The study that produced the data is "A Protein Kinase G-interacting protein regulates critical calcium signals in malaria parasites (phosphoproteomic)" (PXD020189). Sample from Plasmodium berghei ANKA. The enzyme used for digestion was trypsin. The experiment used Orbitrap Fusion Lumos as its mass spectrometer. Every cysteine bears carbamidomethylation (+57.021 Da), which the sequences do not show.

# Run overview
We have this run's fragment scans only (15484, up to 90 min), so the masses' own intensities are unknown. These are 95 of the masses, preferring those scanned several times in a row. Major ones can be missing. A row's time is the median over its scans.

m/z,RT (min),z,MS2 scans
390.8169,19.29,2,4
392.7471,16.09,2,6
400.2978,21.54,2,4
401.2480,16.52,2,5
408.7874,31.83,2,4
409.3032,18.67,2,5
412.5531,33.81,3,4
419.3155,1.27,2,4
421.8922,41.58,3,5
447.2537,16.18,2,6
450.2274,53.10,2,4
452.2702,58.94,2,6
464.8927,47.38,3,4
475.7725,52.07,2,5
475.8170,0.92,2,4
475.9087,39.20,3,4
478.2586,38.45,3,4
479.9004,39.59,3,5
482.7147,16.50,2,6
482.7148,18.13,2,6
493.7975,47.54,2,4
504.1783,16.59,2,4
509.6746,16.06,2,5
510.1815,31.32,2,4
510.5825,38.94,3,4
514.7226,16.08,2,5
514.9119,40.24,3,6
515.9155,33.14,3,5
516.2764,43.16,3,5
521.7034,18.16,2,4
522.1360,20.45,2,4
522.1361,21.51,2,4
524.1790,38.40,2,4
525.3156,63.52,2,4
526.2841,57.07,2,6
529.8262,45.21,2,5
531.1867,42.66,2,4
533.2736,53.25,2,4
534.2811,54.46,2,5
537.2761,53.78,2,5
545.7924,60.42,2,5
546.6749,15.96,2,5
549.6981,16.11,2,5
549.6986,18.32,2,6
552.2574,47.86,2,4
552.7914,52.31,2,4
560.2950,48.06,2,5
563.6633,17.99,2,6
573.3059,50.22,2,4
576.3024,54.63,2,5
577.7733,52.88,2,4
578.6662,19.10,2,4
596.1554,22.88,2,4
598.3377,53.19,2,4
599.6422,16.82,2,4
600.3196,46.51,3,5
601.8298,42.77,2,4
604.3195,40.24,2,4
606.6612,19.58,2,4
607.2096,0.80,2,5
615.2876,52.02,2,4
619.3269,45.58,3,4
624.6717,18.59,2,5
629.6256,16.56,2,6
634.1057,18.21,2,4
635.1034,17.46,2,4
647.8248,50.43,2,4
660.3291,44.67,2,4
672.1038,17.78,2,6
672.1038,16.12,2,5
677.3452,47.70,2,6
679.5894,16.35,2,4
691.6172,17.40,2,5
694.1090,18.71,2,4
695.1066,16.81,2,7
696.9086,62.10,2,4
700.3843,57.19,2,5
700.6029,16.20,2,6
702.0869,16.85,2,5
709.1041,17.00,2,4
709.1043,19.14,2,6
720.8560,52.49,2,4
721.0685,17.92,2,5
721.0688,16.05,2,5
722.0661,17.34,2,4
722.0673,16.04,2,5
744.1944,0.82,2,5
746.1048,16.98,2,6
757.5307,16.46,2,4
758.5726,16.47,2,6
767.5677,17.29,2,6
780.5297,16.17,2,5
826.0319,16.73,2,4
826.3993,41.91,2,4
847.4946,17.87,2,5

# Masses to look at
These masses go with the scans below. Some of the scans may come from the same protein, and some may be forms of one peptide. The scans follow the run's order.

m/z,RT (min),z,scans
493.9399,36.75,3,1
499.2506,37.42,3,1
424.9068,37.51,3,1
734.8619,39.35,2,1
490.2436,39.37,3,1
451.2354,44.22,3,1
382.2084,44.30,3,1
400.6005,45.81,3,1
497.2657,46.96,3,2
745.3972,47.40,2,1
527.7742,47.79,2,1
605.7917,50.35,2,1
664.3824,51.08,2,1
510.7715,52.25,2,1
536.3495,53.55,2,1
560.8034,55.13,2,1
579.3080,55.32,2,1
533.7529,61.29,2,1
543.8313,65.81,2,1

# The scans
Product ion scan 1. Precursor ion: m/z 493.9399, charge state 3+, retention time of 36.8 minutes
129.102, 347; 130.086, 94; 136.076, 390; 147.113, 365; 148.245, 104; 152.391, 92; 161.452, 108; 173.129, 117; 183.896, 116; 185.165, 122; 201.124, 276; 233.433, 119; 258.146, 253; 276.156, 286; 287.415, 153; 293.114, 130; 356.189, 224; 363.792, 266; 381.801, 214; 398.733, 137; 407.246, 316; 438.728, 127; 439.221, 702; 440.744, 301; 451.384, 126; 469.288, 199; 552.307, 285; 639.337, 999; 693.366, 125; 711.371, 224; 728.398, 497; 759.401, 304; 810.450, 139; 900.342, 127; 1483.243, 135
Interpretation: KKIDENISIYEK
Est. probability: 0.99
Source protein: Uncharacterized protein (PBANKA_0406200, A0A509AFD5)
Explained peaks: 639.337 y5, 439.221 y3, 728.398 b6, 136.076 immonium Y, 147.113 y1, 129.102 b2^2, 276.156 y2, 552.307 y4, 201.124 internal IS, 258.146 y2-18, 356.189 b6-17^2, 711.371 b6-17, 293.114 internal YE, 173.129 internal IS-28, 130.086 y1-17

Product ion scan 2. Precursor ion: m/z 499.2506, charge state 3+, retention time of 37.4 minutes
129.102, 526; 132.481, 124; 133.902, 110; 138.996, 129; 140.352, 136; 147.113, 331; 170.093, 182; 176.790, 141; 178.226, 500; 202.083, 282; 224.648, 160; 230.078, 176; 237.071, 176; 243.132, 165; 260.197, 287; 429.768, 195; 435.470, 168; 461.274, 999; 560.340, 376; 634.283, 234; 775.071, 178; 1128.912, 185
Interpretation: DNKFESNTVSNIK
Est. probability: 0.98
Source protein: Uncharacterized protein (PBANKA_0406200, A0A509AFD5)
Explained peaks: 461.274 y4, 129.102 y1-18, 560.340 y5, 147.113 y1, 260.197 y2, 202.083 a2, 634.283 b5, 230.078 b2

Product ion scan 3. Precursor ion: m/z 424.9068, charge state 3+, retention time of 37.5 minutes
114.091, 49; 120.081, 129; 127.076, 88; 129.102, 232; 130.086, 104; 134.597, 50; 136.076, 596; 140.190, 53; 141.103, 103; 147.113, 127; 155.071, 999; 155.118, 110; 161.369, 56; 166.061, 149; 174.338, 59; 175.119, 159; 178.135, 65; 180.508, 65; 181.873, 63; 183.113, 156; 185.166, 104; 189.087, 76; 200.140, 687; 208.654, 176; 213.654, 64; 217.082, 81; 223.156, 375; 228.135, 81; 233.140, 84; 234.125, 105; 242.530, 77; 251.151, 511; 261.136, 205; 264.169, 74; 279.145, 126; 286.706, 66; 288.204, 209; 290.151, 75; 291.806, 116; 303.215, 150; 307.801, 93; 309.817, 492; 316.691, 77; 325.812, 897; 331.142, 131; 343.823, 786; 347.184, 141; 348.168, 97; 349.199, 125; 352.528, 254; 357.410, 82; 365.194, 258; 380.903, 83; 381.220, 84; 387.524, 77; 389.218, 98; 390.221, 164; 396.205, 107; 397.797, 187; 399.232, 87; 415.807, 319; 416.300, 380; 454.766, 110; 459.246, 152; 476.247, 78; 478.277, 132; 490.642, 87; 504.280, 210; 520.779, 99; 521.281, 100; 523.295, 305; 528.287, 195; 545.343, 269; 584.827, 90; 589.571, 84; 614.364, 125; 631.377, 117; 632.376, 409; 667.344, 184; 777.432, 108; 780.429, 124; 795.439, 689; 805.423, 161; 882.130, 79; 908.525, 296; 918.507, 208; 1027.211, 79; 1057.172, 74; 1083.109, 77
Interpretation: NIHLYSELRK
Est. probability: 0.99
Source protein: Uncharacterized protein (PBANKA_0406200, A0A509AFD5)
Explained peaks: 795.439 y6, 200.140 a2, 136.076 immonium Y, 632.376 y5, 416.300 y3, 523.295 y8^2, 908.525 y7, 545.343 y4, 365.194 b3, 129.102 y1-18, 208.654 y3^2, 303.215 y2, 347.184 b3-18, 478.277 b4, 147.113 y1, 349.199 y8^3, 614.364 y5-18, 454.766 y7^2, 777.432 y6-18, 130.086 y1-17, 389.218 y6-18^2, 348.168 b3-17, 228.135 b2, 316.691 y5^2, 264.169 y4-18^2

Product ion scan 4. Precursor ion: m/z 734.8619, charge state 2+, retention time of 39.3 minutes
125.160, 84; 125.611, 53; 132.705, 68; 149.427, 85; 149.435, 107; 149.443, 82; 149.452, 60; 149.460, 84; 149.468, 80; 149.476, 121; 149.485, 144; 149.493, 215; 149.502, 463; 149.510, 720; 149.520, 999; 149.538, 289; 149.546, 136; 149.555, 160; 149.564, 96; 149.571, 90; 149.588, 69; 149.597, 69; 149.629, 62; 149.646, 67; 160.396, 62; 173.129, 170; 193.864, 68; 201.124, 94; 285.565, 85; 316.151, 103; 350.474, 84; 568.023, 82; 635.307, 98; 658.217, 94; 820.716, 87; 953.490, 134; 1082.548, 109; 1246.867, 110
Interpretation: SLDAEGEIKESYK
Est. probability: 0.90
Source protein: Uncharacterized protein (PBANKA_0406200, A0A509AFD5)
Explained peaks: 173.129 a2, 953.490 y8, 1082.548 y9, 316.151 b3, 201.124 b2

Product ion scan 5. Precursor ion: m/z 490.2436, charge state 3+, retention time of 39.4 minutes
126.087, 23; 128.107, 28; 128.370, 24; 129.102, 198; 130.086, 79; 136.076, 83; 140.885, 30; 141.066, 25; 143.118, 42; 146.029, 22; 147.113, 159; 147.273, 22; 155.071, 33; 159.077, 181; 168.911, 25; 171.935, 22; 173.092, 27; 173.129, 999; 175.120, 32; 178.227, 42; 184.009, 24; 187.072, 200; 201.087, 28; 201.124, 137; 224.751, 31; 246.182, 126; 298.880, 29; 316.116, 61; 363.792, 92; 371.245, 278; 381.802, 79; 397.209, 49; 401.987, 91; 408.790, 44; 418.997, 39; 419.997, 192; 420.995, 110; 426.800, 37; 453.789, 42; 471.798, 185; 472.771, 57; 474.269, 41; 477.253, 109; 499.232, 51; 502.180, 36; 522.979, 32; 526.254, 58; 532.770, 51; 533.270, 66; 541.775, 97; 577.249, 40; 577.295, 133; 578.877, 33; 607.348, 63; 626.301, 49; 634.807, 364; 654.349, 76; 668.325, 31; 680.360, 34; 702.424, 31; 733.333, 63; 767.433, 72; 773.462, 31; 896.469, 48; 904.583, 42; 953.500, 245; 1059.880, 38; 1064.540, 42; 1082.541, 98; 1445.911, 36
Same neutral mass as scan 4, in a different charge state and at about the same time. Recurring here: that scan's b2, y8 and y9.
Interpretation: SLDAEGEIKESYK
Est. probability: 0.99
Source protein: Uncharacterized protein (PBANKA_0406200, A0A509AFD5)
Explained peaks: 173.129 a2, 634.807 y11^2, 953.500 y8, 187.072 internal DA, 129.102 y1-18, 159.077 internal DA-28, 147.113 y1, 201.124 b2, 577.295 y10^2, 477.253 y8^2, 1082.541 y9, 541.775 y9^2, 136.076 immonium Y, 130.086 y1-17, 654.349 y5, 767.433 y6, 533.270 y9-18^2 M+1, 316.116 internal DAE, 526.254 y4, 532.770 y9-18^2, 397.209 y3, 896.469 y7, 1064.540 y9-18, 201.087 internal AE, 173.092 internal AE-28

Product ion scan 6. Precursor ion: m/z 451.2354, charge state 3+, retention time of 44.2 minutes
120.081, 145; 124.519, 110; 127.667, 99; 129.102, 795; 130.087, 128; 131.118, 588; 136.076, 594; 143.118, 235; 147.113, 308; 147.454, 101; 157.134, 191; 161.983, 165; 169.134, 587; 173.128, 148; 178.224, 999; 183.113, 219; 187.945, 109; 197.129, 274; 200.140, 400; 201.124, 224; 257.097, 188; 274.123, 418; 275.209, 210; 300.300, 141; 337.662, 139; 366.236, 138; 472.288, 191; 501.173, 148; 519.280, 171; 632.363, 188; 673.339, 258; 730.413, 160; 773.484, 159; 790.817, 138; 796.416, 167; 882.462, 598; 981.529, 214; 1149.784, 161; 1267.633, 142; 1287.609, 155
Interpretation: LCPVSYIDEKK
Est. probability: 0.99
Source protein: Uncharacterized protein (PBANKA_0406200, A0A509AFD5)
Explained peaks: 129.102 y1-18, 882.462 y7, 136.076 immonium Y, 274.123 b2, 147.113 y1, 981.529 y8, 275.209 y2, 632.363 y5, 519.280 y4, 130.087 y1-17

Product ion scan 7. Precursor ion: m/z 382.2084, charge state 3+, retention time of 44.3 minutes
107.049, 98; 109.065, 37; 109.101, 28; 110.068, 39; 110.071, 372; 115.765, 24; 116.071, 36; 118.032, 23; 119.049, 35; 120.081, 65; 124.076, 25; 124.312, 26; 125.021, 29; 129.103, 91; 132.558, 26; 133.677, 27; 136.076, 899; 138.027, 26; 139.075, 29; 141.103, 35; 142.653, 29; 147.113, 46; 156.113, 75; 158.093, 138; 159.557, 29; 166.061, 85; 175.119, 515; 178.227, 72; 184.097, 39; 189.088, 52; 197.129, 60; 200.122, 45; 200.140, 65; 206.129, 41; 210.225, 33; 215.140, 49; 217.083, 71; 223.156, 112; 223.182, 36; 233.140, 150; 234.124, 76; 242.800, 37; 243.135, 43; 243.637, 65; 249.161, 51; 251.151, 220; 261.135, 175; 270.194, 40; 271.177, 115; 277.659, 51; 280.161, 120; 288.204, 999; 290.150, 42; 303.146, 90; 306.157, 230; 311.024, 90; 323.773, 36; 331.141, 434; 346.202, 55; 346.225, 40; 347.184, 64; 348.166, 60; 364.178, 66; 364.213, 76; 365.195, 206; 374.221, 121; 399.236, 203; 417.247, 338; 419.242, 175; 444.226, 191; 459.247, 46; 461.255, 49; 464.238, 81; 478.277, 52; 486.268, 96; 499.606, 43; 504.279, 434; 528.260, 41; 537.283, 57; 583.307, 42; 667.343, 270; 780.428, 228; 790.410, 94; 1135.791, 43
Against scan 3, the neutral mass is about 128.10 Da lighter. The peaks in common include that scan's b3 and b4. Shifted by that mass: that scan's y2 to 175.119 (y1 here), y3 to 288.204 (y2 here), y4 to 417.247 (y3 here), y5 to 504.279 (y4 here), y6 to 667.343 (y5 here).
Interpretation: NIHLYSELR
Est. probability: 0.99
Source protein: Uncharacterized protein (PBANKA_0406200, A0A509AFD5)
Explained peaks: 288.204 y2, 136.076 immonium Y, 175.119 y1, 504.279 y4, 110.071 immonium H, 417.247 y3, 667.343 y5, 780.428 y6, 251.151 internal IH, 365.195 b3, 399.236 y3-18, 158.093 y1-17, 271.177 y2-17, 223.156 internal IH-28, 486.268 y4-18, 217.083 internal SE, 200.140 a2, 243.637 y4-18^2, 347.184 b3-18, 348.166 b3-17, 189.088 internal SE-28, 478.277 b4, 215.140 internal EL-28, 461.255 b4-17, 459.247 y7^2, 200.122 y3-18^2, 243.135 internal EL, 270.194 y2-18

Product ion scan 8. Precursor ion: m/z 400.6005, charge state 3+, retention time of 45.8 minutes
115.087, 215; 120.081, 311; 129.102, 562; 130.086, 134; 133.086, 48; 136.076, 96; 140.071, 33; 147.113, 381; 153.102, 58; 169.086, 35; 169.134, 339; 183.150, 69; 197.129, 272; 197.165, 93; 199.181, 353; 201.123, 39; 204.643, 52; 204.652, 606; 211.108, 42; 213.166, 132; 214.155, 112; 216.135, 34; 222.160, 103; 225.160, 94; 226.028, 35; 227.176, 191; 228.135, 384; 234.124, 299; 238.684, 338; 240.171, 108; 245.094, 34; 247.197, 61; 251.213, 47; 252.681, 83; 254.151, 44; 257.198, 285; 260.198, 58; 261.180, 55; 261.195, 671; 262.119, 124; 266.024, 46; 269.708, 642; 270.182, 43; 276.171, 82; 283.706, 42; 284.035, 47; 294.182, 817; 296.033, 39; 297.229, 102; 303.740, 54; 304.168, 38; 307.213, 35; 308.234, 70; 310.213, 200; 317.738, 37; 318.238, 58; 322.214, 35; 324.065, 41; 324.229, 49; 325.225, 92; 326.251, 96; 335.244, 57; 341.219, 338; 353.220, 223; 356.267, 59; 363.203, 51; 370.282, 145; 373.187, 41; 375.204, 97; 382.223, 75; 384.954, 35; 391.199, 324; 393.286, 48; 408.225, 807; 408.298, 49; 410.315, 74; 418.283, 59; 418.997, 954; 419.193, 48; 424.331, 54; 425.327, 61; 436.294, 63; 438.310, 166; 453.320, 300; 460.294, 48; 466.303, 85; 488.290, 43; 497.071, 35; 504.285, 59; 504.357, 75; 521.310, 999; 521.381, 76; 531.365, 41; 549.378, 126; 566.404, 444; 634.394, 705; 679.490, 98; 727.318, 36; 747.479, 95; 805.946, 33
Interpretation: KKPVIIINFK
Est. probability: 0.99
Source protein: Uncharacterized protein (PBANKA_0406200, A0A509AFD5)
Explained peaks: 521.310 y4, 294.182 y2, 408.225 y3, 634.394 y5, 129.102 b2^2, 566.404 b5, 228.135 internal IN, 147.113 y1, 199.181 internal II-28, 169.134 internal PV-28, 341.219 internal IIN, 391.199 y3-17, 120.081 immonium F, 453.320 b4, 234.124 internal NF-28, 257.198 b2, 197.129 internal PV, 310.213 internal PVI, 227.176 internal II, 438.310 internal KPVI, 130.086 y1-17, 549.378 b5-17, 262.119 internal NF, 240.171 b2-17, 679.490 b6, 375.204 internal INF, 747.479 y6, 325.225 internal KPV, 276.171 y2-18, 436.294 b4-17, 425.327 a4, 504.285 y4-17, 488.290 internal IINF, 283.706 b5^2

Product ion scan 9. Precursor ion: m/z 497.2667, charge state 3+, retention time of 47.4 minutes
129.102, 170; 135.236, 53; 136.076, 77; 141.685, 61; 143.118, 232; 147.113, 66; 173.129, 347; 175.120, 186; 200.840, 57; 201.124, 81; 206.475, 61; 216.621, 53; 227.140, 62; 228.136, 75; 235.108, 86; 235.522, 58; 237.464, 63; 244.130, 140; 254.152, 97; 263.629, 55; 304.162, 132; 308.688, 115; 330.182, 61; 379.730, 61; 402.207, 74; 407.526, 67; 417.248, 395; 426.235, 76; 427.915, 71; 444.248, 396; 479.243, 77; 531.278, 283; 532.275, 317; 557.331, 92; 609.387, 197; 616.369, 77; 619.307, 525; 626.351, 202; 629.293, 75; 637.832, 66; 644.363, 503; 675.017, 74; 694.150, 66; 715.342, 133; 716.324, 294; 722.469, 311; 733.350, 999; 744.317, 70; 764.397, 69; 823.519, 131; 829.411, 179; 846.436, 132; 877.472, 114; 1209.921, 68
Interpretation: SIKDSIINSDLER
Est. probability: 0.99
Source protein: Uncharacterized protein (PBANKA_0406200, A0A509AFD5)
Explained peaks: 733.350 y6, 619.307 y5, 644.363 b6, 444.248 b4, 417.248 y3, 173.129 a2, 532.275 y4, 716.324 y6-17, 531.278 b5, 626.351 b6-18, 175.120 y1, 829.411 y7-17, 244.130 internal KD, 715.342 y6-18, 846.436 y7, 304.162 y2, 201.124 b2, 616.369 a6, 426.235 b4-18, 228.136 internal IN

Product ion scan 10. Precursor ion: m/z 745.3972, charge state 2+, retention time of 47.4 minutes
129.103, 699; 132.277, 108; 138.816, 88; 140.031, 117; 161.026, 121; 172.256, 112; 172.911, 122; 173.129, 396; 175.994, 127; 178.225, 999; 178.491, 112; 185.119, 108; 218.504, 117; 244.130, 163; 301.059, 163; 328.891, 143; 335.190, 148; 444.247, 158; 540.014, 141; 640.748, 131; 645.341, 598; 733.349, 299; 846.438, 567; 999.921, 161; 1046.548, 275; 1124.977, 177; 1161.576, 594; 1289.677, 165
Same neutral mass as scan 9, in a different charge state and at about the same time. Shared peaks include scan 9's b4, y6 and y7.
Interpretation: SIKDSIINSDLER
Est. probability: 0.90
Source protein: Uncharacterized protein (PBANKA_0406200, A0A509AFD5)
Explained peaks: 645.341 y11^2, 1161.576 y10, 846.438 y7, 173.129 a2, 733.349 y6, 1046.548 y9, 1289.677 y11, 244.130 internal KD, 444.247 b4

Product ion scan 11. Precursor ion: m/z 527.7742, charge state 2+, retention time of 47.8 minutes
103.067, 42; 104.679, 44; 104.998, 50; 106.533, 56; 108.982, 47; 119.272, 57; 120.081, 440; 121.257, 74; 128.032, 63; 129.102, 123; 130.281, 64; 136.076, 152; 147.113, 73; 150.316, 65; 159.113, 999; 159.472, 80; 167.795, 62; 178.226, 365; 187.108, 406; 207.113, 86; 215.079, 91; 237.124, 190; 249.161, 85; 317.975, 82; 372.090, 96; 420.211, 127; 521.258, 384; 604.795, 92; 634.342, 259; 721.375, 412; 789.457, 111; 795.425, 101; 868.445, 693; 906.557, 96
Interpretation: SVFSITSGEK
Est. probability: 0.99
Source protein: Uncharacterized protein (PBANKA_0406200, A0A509AFD5)
Explained peaks: 159.113 a2, 868.445 y8, 120.081 immonium F, 721.375 y7, 187.108 b2, 521.258 y5, 634.342 y6, 420.211 y4, 129.102 y1-18, 147.113 y1

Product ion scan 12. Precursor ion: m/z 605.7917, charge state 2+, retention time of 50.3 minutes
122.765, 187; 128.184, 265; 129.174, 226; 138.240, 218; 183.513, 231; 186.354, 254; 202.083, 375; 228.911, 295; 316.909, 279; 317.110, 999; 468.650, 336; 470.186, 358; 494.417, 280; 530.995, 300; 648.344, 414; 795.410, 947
Interpretation: SNDVFIECVK
Est. probability: 0.90
Source protein: Uncharacterized protein (PBANKA_0406200, A0A509AFD5)
Explained peaks: 317.110 b3, 795.410 y6, 648.344 y5, 202.083 b2

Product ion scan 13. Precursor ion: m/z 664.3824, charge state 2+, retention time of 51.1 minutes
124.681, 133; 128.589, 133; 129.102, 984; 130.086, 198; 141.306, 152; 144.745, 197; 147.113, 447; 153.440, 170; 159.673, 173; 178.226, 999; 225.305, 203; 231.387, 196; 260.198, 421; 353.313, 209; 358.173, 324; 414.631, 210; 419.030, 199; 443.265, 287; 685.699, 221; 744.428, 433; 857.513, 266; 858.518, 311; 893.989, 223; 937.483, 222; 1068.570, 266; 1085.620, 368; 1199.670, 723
Interpretation: KNDIIQNLEIK
Est. probability: 0.99
Source protein: Uncharacterized protein (PBANKA_0406200, A0A509AFD5)
Explained peaks: 129.102 y1-18, 1199.670 y10, 147.113 y1, 744.428 y6, 260.198 y2, 1085.620 y9, 358.173 b3, 1068.570 b9, 857.513 y7, 130.086 y1-17

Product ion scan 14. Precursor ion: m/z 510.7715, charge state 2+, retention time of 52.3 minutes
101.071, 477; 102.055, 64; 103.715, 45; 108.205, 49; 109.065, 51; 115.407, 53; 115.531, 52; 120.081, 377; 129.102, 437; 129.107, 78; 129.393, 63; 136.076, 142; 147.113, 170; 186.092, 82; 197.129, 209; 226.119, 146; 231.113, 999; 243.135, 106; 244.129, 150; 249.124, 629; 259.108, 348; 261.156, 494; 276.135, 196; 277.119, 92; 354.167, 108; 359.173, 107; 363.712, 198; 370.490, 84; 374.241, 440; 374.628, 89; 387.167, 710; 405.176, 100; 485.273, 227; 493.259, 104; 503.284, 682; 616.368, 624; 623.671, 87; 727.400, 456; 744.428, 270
Interpretation: EFQIELNK
Est. probability: 0.99
Source protein: Uncharacterized protein (PBANKA_0406200, A0A509AFD5)
Explained peaks: 387.167 b3-18, 503.284 y4, 249.124 a2, 616.368 y5, 261.156 y2, 101.071 immonium Q, 727.400 y6-17, 374.241 y3, 129.102 y1-18, 120.081 immonium F, 259.108 b2-18, 744.428 y6, 485.273 y4-18, 363.712 y6-18^2, 276.135 internal FQ, 147.113 y1, 244.129 y2-17, 243.135 internal IE, 405.176 b3, 277.119 b2, 102.055 a1

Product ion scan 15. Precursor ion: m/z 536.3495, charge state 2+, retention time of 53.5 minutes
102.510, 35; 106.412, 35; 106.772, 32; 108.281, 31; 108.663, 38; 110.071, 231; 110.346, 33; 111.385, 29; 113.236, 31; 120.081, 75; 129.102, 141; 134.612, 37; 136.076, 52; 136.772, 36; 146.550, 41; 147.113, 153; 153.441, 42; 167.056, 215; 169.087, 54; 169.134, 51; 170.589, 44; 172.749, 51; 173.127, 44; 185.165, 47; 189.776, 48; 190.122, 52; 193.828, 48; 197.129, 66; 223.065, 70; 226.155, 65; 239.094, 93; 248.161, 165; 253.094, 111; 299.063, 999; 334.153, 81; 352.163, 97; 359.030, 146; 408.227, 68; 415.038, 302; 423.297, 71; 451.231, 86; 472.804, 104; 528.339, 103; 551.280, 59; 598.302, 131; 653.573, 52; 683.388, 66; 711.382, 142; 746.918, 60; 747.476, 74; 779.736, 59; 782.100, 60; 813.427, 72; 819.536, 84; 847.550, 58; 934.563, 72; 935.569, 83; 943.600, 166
Against scan 8, the neutral mass is about 128.10 Da lighter. Recurring here: scan 8's y1, y3 and y6.
Interpretation: KPVIIINFK
Est. probability: 0.70
Lower-ranked matches: something unlisted (confidence 0.30)
Source protein: Uncharacterized protein (PBANKA_0406200, A0A509AFD5), if the peptide is right
Explained peaks: 943.600 y8, 147.113 y1, 129.102 y1-18, 120.081 immonium F, 747.476 y6, 408.227 y3, 226.155 b2
Apparently also in the isolation window: HDVVFLITK, charge 2, m/z 536.31; its peaks: 248.161 y2, 253.094 b2, 352.163 b3, 451.231 b4, 598.302 b5, 711.382 b6, 819.536 y7, 934.563 y8

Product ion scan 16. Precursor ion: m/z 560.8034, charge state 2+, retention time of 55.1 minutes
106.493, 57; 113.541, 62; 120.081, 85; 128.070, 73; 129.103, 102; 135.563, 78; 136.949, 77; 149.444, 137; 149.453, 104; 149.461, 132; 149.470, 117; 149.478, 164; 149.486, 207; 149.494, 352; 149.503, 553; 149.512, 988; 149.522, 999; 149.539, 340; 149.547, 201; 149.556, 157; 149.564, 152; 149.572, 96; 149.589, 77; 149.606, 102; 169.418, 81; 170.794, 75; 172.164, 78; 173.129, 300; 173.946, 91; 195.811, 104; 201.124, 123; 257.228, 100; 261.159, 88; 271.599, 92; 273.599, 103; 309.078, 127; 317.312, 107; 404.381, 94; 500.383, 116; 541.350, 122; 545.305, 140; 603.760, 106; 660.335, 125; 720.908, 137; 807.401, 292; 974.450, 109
Interpretation: LSIFDNAVNK
Est. probability: 0.90
Source protein: Uncharacterized protein (PBANKA_0406200, A0A509AFD5)
Explained peaks: 173.129 a2, 807.401 y7, 545.305 y5, 660.335 y6, 201.124 b2, 129.103 y1-18, 261.159 y2, 120.081 immonium F

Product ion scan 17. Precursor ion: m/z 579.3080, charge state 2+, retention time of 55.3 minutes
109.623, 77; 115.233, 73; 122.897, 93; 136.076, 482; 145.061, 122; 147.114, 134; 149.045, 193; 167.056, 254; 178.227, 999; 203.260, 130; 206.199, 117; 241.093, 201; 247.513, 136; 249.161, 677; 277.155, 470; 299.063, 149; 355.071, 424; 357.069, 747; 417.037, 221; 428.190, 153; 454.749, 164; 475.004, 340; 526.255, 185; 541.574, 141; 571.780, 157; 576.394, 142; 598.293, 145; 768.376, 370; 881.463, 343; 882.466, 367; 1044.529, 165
Interpretation: IYILESYEK
Est. probability: 0.99
Source protein: Uncharacterized protein (PBANKA_0406200, A0A509AFD5)
Explained peaks: 249.161 a2, 136.076 immonium Y, 277.155 b2, 768.376 y6, 882.466 b7, 881.463 y7, 526.255 y4, 1044.529 y8, 147.114 y1

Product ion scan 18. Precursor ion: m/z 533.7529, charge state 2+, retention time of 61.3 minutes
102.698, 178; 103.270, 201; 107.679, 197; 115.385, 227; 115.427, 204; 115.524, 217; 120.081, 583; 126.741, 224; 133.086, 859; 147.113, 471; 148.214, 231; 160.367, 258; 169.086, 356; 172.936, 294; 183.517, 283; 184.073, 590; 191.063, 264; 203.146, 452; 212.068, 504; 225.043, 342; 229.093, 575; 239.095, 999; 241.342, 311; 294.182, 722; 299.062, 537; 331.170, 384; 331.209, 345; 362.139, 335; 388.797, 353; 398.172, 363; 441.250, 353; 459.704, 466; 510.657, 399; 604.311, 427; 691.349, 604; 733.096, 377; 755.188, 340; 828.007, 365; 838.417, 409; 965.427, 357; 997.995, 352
Interpretation: NNFSYFFK
Est. probability: 0.99
Source protein: Uncharacterized protein (PBANKA_0406200, A0A509AFD5)
Explained peaks: 294.182 y2, 691.349 y5, 120.081 immonium F, 229.093 b2, 212.068 b2-17, 147.113 y1, 604.311 y4, 838.417 y6, 398.172 internal FSY, 441.250 y3

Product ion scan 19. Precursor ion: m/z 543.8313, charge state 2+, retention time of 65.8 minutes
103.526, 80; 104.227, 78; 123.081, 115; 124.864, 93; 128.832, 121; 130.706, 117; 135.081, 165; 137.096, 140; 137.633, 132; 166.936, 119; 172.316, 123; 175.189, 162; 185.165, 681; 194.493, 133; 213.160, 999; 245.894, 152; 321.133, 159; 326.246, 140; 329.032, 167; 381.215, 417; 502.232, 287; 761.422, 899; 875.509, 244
Interpretation: VLIPQFEIK
Est. probability: 0.85
Lower-ranked matches: something unlisted (confidence 0.15)
Source protein: Uncharacterized protein (PBANKA_0406200, A0A509AFD5)
Explained peaks: 213.160 b2, 761.422 y6, 185.165 a2, 381.215 y6^2, 502.232 internal PQFE, 326.246 b3

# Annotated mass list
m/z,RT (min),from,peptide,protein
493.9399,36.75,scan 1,KKIDENISIYEK,Uncharacterized protein (A0A509AFD5)
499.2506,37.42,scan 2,DNKFESNTVSNIK,Uncharacterized protein (A0A509AFD5)
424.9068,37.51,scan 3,NIHLYSELRK,Uncharacterized protein (A0A509AFD5)
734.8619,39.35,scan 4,SLDAEGEIKESYK,Uncharacterized protein (A0A509AFD5)
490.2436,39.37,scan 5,SLDAEGEIKESYK,Uncharacterized protein (A0A509AFD5)
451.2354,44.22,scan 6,LCPVSYIDEKK,Uncharacterized protein (A0A509AFD5)
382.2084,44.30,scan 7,NIHLYSELR,Uncharacterized protein (A0A509AFD5)
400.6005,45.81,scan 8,KKPVIIINFK,Uncharacterized protein (A0A509AFD5)
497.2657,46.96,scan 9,SIKDSIINSDLER,Uncharacterized protein (A0A509AFD5)
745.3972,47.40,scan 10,SIKDSIINSDLER,Uncharacterized protein (A0A509AFD5)
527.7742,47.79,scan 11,SVFSITSGEK,Uncharacterized protein (A0A509AFD5)
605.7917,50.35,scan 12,SNDVFIECVK,Uncharacterized protein (A0A509AFD5)
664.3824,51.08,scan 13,KNDIIQNLEIK,Uncharacterized protein (A0A509AFD5)
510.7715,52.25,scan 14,EFQIELNK,Uncharacterized protein (A0A509AFD5)
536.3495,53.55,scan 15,KPVIIINFK (uncertain),"Uncharacterized protein (A0A509AFD5), if the peptide is right"
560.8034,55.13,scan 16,LSIFDNAVNK,Uncharacterized protein (A0A509AFD5)
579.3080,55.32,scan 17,IYILESYEK,Uncharacterized protein (A0A509AFD5)
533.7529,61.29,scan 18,NNFSYFFK,Uncharacterized protein (A0A509AFD5)
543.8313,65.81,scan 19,VLIPQFEIK,Uncharacterized protein (A0A509AFD5)

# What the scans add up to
- Scans 1, 2, 3, 4, 5, 6, 7, 8, 9, 10, 11, 12, 13, 14, 16, 17, 18 and 19: 16 peptides of Uncharacterized protein (PBANKA_0406200, A0A509AFD5). These scans cover residues 44-53, 83-91, 162-171, 182-191, 205-217, 588-600, 774-783, 796-808, 1041-1051, 1106-1113, 1346-1357, 1941-1948, 2056-2066, 2082-2090 and 2750-2759 of its 3624 residues. Scan 15 may belong here too.